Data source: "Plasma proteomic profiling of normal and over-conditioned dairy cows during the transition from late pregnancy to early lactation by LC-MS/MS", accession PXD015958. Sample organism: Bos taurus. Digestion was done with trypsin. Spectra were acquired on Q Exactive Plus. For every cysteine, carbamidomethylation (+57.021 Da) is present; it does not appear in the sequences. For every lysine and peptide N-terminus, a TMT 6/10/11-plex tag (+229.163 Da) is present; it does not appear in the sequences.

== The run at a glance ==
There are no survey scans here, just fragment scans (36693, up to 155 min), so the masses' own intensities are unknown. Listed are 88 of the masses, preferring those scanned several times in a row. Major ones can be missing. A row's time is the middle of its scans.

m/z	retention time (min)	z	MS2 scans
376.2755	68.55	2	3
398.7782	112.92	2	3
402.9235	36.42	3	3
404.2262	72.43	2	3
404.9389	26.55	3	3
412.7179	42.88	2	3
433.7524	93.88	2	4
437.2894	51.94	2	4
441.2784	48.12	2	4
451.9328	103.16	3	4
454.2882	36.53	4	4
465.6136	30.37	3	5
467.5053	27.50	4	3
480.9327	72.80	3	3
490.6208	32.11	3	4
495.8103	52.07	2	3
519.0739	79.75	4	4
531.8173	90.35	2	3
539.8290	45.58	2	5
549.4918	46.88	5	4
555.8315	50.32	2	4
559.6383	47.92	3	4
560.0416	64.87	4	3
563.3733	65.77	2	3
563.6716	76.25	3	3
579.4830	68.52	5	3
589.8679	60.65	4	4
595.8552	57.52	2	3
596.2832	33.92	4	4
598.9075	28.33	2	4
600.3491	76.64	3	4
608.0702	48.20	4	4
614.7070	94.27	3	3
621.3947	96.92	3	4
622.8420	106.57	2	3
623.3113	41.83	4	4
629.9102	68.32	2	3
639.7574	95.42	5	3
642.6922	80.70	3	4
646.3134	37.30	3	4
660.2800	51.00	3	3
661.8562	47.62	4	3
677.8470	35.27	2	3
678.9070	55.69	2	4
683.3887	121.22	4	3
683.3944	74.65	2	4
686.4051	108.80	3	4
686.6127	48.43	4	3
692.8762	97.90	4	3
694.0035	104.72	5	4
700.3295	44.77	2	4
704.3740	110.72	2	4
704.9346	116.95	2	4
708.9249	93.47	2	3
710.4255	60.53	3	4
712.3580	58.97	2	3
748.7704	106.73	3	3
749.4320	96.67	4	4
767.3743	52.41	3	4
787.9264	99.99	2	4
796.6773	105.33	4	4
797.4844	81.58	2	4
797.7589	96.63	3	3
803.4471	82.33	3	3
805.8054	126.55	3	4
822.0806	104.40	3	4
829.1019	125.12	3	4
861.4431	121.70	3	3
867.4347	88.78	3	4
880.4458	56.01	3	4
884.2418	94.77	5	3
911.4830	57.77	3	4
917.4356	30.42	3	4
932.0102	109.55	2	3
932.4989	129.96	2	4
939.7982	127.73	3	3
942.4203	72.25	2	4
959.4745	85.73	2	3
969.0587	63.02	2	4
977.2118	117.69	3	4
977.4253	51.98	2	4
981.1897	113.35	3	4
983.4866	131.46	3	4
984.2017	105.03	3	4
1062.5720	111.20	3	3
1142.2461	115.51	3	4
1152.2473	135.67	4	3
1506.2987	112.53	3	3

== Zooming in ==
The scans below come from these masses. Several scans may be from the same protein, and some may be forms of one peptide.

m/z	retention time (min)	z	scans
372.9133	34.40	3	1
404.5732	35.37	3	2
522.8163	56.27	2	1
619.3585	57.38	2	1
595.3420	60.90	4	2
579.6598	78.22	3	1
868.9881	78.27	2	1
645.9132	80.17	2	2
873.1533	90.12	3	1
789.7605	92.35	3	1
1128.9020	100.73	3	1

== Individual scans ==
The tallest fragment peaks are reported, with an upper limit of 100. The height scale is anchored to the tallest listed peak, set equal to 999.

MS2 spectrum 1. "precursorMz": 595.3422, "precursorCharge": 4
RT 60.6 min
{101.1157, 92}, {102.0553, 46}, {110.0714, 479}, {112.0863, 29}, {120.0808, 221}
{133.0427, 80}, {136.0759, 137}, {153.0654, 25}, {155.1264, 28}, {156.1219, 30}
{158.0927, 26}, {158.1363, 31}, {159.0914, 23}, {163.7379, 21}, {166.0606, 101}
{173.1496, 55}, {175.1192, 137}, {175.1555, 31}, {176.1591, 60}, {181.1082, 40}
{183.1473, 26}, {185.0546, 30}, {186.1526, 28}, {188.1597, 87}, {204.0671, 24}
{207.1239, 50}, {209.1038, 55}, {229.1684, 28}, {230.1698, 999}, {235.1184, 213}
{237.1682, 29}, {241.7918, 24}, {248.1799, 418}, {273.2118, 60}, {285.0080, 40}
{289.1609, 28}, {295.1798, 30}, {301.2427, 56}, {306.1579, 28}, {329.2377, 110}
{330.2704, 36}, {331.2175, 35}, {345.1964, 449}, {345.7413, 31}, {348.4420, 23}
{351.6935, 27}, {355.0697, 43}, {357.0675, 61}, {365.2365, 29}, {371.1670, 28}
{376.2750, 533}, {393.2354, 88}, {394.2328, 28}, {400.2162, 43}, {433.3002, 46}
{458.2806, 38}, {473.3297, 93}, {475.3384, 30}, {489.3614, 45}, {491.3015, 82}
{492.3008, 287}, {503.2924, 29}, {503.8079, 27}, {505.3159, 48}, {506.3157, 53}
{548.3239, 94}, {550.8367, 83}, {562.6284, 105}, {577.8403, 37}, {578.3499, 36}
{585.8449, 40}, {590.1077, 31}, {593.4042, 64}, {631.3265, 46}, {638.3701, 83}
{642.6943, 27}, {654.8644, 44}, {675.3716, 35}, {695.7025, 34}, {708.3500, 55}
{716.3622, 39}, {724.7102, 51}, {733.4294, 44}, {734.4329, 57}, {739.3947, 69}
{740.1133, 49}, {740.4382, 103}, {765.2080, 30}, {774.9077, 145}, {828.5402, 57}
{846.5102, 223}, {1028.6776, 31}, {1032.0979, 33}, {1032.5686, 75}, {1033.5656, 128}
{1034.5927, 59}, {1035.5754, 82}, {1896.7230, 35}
Peak identities: nothing assigned
Interpretation: not identified

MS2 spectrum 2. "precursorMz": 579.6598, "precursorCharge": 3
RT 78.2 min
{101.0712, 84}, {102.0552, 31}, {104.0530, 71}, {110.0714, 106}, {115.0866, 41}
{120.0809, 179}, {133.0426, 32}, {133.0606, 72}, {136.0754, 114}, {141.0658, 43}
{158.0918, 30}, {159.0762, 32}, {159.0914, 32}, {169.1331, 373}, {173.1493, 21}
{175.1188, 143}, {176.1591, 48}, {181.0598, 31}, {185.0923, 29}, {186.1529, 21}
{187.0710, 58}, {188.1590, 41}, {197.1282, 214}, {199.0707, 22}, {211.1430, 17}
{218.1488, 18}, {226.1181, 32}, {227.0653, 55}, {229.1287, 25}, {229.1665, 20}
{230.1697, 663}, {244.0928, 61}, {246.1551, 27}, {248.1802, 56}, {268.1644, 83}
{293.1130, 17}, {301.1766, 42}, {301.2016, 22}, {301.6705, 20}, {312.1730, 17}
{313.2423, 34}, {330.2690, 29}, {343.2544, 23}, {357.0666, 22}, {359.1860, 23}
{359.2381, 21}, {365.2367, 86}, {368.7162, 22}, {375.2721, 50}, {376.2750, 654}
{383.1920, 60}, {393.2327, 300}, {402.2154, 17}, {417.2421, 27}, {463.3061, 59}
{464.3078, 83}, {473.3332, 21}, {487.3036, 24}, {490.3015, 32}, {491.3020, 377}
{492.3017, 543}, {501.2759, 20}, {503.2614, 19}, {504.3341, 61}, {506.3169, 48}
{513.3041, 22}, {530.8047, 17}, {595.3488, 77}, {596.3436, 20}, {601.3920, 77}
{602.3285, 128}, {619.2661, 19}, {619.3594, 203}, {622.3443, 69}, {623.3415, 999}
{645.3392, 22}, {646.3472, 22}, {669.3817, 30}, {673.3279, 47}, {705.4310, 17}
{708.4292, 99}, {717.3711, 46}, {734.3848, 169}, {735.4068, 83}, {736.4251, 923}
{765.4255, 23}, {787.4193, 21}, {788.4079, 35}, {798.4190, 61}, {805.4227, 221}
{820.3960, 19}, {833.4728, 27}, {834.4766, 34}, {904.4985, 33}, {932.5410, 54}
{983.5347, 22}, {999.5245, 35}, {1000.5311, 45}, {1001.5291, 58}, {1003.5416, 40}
Peak identities:
101.07: imm(Q)
104.05: imm(M)
136.08: imm(Y)
159.08: int AD-CO
169.13: int PV-CO
187.07: int AD
197.13: int PV
211.14: int LP
230.17: tag ion
244.09: int DQ
246.16: y2++
268.16: int PVA
301.18: y3-H2O++
301.67: y3-NH3++
359.19: y4-NH3++
365.24: a1
376.28: y1
383.19: int PVAD
393.23: b1
464.31: a2
491.30: y2
492.30: b2
501.28: y7++
595.35: a3
602.33: y3-NH3
619.36: y3
623.34: b3
708.43: a4
734.38: y4
736.43: b4
787.42: y5-H2O
805.42: y5
833.47: b5
904.50: y6
932.54: b6
983.53: y7-H2O
Interpretation: YVMLPVADQDK
Certainty: 99%
From: Haptoglobin (HP, Q2TBU0)

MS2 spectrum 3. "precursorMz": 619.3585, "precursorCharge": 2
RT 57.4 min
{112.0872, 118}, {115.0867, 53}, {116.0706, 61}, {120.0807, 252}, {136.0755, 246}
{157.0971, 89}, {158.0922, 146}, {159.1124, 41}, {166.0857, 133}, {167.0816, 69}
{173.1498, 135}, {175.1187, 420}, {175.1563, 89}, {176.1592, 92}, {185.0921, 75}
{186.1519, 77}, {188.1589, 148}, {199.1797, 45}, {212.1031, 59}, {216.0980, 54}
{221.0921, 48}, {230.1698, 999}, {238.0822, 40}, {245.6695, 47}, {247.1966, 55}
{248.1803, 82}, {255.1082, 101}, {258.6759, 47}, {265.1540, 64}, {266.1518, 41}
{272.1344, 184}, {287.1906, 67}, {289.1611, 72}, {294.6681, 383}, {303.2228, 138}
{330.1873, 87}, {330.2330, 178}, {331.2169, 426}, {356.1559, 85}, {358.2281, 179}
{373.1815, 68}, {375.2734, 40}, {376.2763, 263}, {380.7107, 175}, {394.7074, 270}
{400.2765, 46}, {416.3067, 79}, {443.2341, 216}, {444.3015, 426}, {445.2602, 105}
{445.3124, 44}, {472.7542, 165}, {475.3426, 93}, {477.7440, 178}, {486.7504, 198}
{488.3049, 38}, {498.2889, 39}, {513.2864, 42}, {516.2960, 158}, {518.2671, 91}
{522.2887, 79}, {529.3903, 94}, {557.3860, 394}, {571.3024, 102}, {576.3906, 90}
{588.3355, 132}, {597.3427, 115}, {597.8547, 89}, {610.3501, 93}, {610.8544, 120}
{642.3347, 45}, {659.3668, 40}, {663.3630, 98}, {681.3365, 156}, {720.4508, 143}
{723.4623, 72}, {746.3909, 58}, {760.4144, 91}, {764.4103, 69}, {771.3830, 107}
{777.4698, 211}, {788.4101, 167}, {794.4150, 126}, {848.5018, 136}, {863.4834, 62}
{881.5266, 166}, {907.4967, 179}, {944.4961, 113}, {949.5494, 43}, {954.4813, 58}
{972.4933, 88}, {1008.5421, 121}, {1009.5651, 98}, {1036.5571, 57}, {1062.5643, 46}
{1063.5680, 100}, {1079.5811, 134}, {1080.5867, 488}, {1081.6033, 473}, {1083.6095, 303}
Peak identities:
112.09: imm(R-NH3)
136.08: imm(Y)
158.09: y1-NH3
175.12: y1
230.17: tag ion
272.13: y2-NH3
289.16: y2
303.22: a1
331.22: b1
373.18: y3-NH3
416.31: a2
443.23: y4-H2O
444.30: b2
518.27: y5
529.39: a3
557.39: b3
610.35: p-H2O++
610.85: p-H2O++ 13C
681.34: y6
720.45: b4
777.47: b5
794.42: y7
848.50: b6
907.50: y8
949.55: b7
Interpretation: TLIYGATNR
Certainty: 99%
From: Ig lamda chain variable region (A0A6B9SF49)
Probable co-eluting peptide: QSAFTVK (2+), giving y1 376.28, b2 445.26, y2 475.34, b3 516.30, y3 576.39, b4 663.36, y4 723.46, b5 764.41, b6 863.48, y6 881.53

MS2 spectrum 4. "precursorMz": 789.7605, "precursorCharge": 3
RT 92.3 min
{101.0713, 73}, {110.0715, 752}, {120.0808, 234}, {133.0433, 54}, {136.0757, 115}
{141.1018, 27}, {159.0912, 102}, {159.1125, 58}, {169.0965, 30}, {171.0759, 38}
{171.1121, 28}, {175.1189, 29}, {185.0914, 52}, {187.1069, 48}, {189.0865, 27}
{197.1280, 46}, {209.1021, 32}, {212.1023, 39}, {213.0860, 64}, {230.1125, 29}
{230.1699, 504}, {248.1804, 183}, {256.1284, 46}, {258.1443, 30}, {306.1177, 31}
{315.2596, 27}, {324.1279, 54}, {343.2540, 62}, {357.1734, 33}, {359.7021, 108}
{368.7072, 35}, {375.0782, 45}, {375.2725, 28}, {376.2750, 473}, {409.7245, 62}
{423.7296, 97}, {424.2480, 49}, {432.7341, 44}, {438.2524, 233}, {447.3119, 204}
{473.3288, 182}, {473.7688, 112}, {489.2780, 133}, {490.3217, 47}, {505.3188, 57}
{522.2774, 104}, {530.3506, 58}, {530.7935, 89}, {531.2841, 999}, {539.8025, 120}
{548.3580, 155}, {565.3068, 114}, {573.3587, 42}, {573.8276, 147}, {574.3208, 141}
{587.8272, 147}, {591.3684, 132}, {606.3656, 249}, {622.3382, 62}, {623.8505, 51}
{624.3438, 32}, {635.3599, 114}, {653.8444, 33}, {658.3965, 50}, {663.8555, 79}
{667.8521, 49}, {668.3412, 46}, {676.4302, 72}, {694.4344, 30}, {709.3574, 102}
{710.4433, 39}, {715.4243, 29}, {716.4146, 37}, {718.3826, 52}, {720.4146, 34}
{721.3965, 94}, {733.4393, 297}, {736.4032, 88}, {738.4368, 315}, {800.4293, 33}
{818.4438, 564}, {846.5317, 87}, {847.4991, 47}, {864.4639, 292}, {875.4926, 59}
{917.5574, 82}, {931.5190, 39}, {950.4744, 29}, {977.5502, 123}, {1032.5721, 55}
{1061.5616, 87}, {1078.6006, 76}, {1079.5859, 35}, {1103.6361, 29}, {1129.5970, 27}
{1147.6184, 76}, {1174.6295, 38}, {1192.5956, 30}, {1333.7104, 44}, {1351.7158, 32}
Peak identities:
110.07: imm(H)
120.08: imm(F)
133.04: imm(C(cam))
185.09: int PD-CO
209.10: int HA
213.09: int PD
230.17: tag ion
315.26: a1
324.13: int HAD
343.25: b1
376.28: y1
409.72: y5++
438.25: b5++
473.77: b6++
490.32: b2
505.32: y2
522.28: b7-H2O++
531.28: b7++
573.36: b3-H2O
587.83: b8++
591.37: b3
606.37: y3
667.85: b9++
709.36: b10-H2O++
710.44: a4
720.41: b4-H2O
721.40: y4
738.44: b4
800.43: y5-H2O
818.44: y5
847.50: a5
875.49: b5
931.52: y6
1032.57: y7
1061.56: b7
1174.63: b8
1192.60: y8
Interpretation: LFTFHADICTLPDTEK selected as M+1
Certainty: 90%
From: Albumin (ALB, P02769)

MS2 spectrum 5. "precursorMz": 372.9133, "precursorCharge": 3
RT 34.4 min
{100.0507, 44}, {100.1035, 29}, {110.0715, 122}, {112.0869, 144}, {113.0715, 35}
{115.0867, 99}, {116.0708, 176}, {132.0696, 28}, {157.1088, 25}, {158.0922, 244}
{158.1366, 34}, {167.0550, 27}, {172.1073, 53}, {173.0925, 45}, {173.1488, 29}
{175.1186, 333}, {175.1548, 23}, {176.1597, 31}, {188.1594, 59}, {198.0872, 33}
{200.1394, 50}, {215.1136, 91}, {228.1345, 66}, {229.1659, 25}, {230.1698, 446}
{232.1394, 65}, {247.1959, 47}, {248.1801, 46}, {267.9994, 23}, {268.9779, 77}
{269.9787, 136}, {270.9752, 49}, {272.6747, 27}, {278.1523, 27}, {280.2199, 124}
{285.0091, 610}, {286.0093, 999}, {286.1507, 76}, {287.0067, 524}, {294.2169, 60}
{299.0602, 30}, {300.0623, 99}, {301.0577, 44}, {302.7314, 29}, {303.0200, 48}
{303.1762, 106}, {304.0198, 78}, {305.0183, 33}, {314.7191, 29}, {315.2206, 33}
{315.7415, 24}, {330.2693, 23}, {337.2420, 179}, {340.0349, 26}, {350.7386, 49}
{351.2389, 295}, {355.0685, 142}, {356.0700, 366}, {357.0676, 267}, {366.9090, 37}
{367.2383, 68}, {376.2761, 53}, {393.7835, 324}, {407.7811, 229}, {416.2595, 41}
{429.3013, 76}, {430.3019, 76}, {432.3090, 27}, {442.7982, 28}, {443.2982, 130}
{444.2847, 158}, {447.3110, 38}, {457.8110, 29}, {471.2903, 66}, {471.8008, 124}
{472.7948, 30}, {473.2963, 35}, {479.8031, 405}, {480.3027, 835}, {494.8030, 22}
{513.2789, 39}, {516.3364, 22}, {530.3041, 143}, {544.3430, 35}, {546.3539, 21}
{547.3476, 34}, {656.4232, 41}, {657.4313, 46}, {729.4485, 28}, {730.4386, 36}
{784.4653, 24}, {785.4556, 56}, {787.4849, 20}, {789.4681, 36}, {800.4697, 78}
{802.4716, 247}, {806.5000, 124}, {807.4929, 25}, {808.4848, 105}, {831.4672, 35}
Peak identities:
112.09: imm(R-NH3)
157.11: y1-H2O
158.09: y1-NH3
175.12: y1
215.11: y2-NH3
230.17: tag ion
232.14: y2
286.15: y3-NH3
303.18: y3
351.24: b3++
366.91: p-H2O+++
367.24: p-NH3+++
407.78: b4++
416.26: y4
443.30: b5++
Interpretation: GKGIAGR
Certainty: 40%
Alternative assignments: KGGIAGR - 10%; none of these - 50%
The peaks leave doubt about the order of one residue pair.
From: Tubulin polymerization-promoting protein family member 2 (TPPP2, Q3T077) (or a close relative), if the peptide is right

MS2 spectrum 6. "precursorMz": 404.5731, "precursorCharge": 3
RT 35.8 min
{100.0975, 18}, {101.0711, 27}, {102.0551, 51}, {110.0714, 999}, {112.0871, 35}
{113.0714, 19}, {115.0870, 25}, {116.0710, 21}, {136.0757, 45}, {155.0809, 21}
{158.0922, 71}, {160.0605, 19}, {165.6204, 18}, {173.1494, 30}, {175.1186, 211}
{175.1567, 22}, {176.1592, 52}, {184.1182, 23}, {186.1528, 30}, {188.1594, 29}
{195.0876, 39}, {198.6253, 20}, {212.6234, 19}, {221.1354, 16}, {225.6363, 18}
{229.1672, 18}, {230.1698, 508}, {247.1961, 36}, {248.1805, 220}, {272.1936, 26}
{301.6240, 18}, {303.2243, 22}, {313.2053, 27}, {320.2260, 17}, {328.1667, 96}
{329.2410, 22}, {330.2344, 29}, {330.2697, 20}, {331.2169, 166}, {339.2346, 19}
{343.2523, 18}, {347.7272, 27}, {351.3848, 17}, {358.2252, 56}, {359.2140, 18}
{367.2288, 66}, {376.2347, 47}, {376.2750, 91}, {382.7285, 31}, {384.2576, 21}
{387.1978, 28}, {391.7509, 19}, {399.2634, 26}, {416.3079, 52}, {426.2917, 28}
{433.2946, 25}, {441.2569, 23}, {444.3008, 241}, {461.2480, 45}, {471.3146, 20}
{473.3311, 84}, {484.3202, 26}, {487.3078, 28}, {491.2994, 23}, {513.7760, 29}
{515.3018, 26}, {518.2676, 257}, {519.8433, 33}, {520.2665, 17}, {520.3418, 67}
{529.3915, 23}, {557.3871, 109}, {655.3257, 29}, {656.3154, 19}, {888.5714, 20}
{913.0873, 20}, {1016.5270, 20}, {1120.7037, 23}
Peak identities:
110.07: imm(H)
112.09: imm(R-NH3)
158.09: y1-NH3
175.12: y1
195.09: int HG
230.17: tag ion
303.22: a1
328.17: y6++
331.22: b1
347.73: b4++
367.23: b5-H2O++
376.23: b5++
416.31: a2
426.29: b2-H2O
444.30: b2
461.25: y4
518.27: y5
529.39: a3
557.39: b3
655.33: y6
Interpretation: TLIHGATNR
Certainty: 75%
Alternative assignments: none of these - 25%

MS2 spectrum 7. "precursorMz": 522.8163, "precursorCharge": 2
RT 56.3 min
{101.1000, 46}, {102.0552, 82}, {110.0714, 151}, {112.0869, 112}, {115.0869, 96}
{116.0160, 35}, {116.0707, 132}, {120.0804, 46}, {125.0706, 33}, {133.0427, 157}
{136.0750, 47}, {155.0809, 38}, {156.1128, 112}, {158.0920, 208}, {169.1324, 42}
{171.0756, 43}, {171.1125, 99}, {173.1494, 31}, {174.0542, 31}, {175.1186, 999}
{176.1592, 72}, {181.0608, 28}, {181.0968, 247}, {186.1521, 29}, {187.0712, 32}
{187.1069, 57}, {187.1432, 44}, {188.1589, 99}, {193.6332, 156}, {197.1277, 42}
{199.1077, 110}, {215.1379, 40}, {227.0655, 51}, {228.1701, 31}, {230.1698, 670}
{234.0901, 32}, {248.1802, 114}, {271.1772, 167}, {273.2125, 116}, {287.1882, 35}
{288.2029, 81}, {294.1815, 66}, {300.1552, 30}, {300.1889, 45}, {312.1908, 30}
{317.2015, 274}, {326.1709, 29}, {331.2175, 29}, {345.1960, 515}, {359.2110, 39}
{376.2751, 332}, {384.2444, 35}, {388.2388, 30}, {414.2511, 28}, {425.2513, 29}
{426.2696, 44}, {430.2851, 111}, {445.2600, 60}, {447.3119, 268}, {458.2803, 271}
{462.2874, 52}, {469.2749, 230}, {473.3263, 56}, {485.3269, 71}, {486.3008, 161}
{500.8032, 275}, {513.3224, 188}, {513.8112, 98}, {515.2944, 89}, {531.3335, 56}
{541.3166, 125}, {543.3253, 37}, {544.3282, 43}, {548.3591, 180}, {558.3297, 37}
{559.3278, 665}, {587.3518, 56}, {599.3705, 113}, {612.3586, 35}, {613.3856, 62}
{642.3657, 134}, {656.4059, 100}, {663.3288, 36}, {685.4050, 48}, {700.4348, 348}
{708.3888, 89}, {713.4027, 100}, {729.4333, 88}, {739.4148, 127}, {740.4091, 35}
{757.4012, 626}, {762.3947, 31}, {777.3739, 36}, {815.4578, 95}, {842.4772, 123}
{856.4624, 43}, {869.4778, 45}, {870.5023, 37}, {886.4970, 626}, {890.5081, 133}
Peak identities:
112.09: imm(R-NH3)
158.09: y1-NH3
175.12: y1
230.17: tag ion
271.18: y2-NH3
288.20: y2
294.18: y5++
300.16: int TPT
312.19: int ITP
317.20: a1
345.20: b1
430.29: a2
458.28: b2
469.27: y4-NH3
486.30: y4
513.81: p-H2O++
531.33: a3
541.32: b3-H2O
559.33: b3
587.35: y5
700.43: y6
739.41: b5-H2O
Interpretation: DITPTLR
Certainty: 90%
From: Haptoglobin (HP, Q2TBU0)

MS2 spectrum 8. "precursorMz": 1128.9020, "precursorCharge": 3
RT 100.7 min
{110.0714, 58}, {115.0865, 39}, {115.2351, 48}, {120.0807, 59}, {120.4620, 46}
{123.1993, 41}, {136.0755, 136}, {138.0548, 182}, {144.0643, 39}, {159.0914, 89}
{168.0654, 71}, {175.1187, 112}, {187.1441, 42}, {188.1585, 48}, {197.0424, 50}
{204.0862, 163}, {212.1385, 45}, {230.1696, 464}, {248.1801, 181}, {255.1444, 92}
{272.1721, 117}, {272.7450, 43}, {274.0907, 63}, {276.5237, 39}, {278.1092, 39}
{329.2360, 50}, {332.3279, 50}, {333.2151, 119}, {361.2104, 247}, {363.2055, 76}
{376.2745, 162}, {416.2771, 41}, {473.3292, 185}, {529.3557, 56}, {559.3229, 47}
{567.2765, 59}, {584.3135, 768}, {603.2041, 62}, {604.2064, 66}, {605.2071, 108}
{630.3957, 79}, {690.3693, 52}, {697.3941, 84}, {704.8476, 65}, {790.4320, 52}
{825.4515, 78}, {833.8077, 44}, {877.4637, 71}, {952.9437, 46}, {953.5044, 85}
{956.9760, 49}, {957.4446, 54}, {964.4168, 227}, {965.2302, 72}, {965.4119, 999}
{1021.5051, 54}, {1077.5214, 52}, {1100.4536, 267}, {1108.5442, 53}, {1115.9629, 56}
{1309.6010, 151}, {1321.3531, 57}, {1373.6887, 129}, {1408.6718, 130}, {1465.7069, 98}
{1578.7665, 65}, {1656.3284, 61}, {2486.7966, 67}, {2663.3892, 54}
Peak identities:
120.08: imm(F)
136.08: imm(Y)
159.09: imm(W)
175.12: y1
230.17: tag ion
255.14: y2-NH3
272.17: y2
329.24: b1
416.28: b2
529.36: b3
567.28: y6-NH3
584.31: y6
630.40: b4
697.39: y7
790.43: b5
825.45: y8
877.46: b6
953.50: y9
1021.51: b8
1108.54: b9
1309.60: b11
1373.69: y12
1408.67: b12
1465.71: b13
1578.77: b14
Interpretation: VSITCSGSSSNVGLGNYVSWFQQIPGSAPR
Certainty: 99%
From: Ig-like domain-containing protein (G5E604)

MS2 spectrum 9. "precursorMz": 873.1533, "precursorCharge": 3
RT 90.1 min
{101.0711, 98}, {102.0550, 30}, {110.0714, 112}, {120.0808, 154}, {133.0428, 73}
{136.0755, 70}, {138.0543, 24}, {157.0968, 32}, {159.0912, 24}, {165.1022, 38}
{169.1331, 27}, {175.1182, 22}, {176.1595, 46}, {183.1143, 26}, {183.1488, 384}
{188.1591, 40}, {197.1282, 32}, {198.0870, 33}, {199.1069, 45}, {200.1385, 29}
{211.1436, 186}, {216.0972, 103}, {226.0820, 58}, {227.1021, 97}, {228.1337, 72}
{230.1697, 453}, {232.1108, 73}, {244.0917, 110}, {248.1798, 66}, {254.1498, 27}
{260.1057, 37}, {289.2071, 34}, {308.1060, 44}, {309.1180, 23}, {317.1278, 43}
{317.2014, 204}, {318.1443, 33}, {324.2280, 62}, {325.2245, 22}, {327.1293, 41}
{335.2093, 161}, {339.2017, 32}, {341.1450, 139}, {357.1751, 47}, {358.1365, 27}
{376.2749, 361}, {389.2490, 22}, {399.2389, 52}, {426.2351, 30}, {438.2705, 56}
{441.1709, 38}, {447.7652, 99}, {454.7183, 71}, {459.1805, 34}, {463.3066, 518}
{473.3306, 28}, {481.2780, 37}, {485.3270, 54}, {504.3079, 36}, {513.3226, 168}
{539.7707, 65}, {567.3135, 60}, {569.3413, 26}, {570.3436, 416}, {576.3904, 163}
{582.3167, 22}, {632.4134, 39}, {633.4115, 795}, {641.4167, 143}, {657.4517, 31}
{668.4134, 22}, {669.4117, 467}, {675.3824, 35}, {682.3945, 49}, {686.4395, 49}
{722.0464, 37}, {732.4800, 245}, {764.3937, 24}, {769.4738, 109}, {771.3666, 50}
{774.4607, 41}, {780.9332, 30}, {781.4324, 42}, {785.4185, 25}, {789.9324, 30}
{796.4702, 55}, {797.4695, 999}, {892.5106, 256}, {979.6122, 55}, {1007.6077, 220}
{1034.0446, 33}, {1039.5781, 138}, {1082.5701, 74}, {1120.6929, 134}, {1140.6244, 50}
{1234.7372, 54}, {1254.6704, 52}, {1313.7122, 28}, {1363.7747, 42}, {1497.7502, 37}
Peak identities:
101.07: imm(Q)
102.06: imm(E)
120.08: imm(F)
133.04: imm(C(cam))
157.10: int VG
169.13: int PV-CO
183.15: int PI-CO
197.13: int PV
198.09: int NT-H2O
200.14: int VQ-CO
211.14: int PI
216.10: int NT
226.08: int NE-H2O
228.13: int VQ
230.17: tag ion
232.11: int CV-CO
244.09: int NE
254.15: int PVG
260.11: int CV
289.21: a1
308.11: int FC
317.13: int CVG
317.20: b1
324.23: int PIL
339.20: int QPI
357.18: int LNE
358.14: int NEN
376.27: y1
438.27: int VQPI
459.18: int NENT
463.31: y2
481.28: int PVGVQ
485.33: a3
513.32: b3
567.31: int PILNE
570.34: b4
576.39: y3
633.41: y4
641.42: a5
669.41: b5
732.48: y5
769.47: a6
797.47: b6
892.51: y6
979.61: a8
1007.61: b8
1039.58: y7
1120.69: b9
1140.62: y8
1234.74: b10
1254.67: y9
1363.77: b11
1497.75: y11
Interpretation: SPVGVQPILNENTFCVGLSK
Certainty: 99%
From: Haptoglobin (HP, Q2TBU0)

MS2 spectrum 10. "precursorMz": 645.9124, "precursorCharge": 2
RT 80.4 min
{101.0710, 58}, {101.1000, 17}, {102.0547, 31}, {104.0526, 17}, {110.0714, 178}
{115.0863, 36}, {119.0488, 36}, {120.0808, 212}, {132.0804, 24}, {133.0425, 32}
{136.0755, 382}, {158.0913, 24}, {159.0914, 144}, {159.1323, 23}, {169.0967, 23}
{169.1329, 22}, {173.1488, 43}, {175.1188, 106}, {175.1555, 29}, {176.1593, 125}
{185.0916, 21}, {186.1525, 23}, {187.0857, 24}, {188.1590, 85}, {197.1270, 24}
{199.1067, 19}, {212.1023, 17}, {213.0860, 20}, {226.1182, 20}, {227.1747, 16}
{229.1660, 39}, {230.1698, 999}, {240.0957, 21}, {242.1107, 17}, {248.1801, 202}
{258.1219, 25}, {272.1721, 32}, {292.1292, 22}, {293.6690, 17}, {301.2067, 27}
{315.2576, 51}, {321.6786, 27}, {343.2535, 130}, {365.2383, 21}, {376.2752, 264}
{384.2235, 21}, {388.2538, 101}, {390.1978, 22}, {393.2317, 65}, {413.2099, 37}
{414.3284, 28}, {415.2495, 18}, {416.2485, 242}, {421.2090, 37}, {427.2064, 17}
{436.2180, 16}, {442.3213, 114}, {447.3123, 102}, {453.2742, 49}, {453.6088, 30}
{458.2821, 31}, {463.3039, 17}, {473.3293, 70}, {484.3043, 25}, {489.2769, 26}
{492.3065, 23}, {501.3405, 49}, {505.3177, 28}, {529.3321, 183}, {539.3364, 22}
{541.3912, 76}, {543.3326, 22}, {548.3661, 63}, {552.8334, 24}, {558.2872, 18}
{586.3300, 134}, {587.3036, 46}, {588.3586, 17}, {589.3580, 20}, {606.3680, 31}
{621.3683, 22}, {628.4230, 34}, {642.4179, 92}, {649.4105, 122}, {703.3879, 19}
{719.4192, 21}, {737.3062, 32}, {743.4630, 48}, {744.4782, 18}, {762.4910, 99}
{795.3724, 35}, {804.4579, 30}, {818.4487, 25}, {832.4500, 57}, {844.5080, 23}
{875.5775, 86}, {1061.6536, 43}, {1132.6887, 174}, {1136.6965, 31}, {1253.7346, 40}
Peak identities:
159.09: imm(W)
230.17: tag ion
376.28: y1
388.25: a1
416.25: b1
447.31: y2
501.34: a2
529.33: b2
548.37: y3
642.42: b3
649.41: y4
743.46: b4
744.48: y5-H2O
762.49: y5
844.51: b5
875.58: y6
Interpretation: WLLTTAK
Certainty: 99%
From: Haptoglobin (HP, Q2TBU0)

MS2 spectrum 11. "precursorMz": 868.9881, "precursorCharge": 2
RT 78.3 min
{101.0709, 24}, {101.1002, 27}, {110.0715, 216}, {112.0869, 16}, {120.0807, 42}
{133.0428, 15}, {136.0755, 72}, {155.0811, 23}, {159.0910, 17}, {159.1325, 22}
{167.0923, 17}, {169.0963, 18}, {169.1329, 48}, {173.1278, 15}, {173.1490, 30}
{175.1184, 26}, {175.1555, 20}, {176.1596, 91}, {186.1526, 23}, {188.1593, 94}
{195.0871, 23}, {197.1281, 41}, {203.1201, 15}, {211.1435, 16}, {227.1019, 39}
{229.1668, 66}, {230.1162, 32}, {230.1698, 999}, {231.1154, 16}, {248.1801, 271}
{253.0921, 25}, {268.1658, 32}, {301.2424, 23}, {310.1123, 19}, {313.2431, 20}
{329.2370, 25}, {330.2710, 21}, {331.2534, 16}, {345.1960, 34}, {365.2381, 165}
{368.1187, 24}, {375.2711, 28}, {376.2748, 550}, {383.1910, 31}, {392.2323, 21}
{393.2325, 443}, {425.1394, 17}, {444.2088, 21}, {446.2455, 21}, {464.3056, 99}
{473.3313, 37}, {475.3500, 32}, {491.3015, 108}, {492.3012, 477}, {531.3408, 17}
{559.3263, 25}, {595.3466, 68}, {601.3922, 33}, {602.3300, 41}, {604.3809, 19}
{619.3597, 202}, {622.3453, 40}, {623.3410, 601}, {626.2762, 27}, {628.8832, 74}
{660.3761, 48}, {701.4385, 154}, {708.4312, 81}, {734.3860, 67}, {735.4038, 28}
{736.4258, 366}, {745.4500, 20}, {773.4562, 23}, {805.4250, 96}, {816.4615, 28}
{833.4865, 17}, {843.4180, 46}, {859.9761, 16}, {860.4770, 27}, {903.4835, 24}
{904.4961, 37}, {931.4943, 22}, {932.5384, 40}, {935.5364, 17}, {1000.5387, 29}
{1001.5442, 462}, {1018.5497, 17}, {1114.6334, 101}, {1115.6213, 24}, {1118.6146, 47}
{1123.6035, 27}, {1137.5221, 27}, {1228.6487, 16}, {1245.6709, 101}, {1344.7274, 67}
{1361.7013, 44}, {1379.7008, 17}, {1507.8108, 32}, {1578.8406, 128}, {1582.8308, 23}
Same neutral mass as scan 2, at another charge and at about the same time. Recurring here: that scan's b4, b6, y1, y2, y3, y4, y5 and y6.
Peak identities:
101.07: imm(Q)
136.08: imm(Y)
169.13: int PV-CO
197.13: int PV
203.12: int VM-CO
211.14: int LP
230.17: tag ion
231.12: int VM
268.17: int PVA
365.24: a1
376.27: y1
383.19: int PVAD
393.23: b1
464.31: a2
491.30: y2
492.30: b2
595.35: a3
602.33: y3-NH3
619.36: y3
623.34: b3
626.28: int PVADQD
708.43: a4
734.39: y4
736.43: b4
805.43: y5
859.98: p-H2O++
860.48: p-NH3++
904.50: y6
932.54: b6
1001.54: y7
1114.63: y8
1118.61: b8
1228.65: b9-H2O
1245.67: y9
1344.73: y10
1361.70: b10
Interpretation: YVMLPVADQDK
Certainty: 99%
From: Haptoglobin (HP, Q2TBU0)

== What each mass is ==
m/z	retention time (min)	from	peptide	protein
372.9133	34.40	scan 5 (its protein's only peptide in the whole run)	GKGIAGR (only a guess)	TPPP2 (or a close relative), if the peptide is right (rests on one peptide)
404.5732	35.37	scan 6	TLIHGATNR (uncertain)	-
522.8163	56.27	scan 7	DITPTLR	HP
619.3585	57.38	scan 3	TLIYGATNR	Ig lamda chain variable region (A0A6B9SF49)
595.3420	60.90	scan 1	not assigned	-
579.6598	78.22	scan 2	YVMLPVADQDK	HP
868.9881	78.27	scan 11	YVMLPVADQDK	HP
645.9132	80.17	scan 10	WLLTTAK	HP
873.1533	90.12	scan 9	SPVGVQPILNENTFCVGLSK	HP
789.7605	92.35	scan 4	LFTFHADICTLPDTEK selected as M+1	ALB
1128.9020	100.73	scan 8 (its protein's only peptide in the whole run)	VSITCSGSSSNVGLGNYVSWFQQIPGSAPR	Ig-like domain-containing protein (G5E604) (rests on one peptide)

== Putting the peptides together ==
- Scans 2, 7, 9, 10 and 11: 4 peptides of Haptoglobin (HP, Q2TBU0). These scans cover residues 191-197, 211-217, 293-303 and 321-340 of its 401 residues.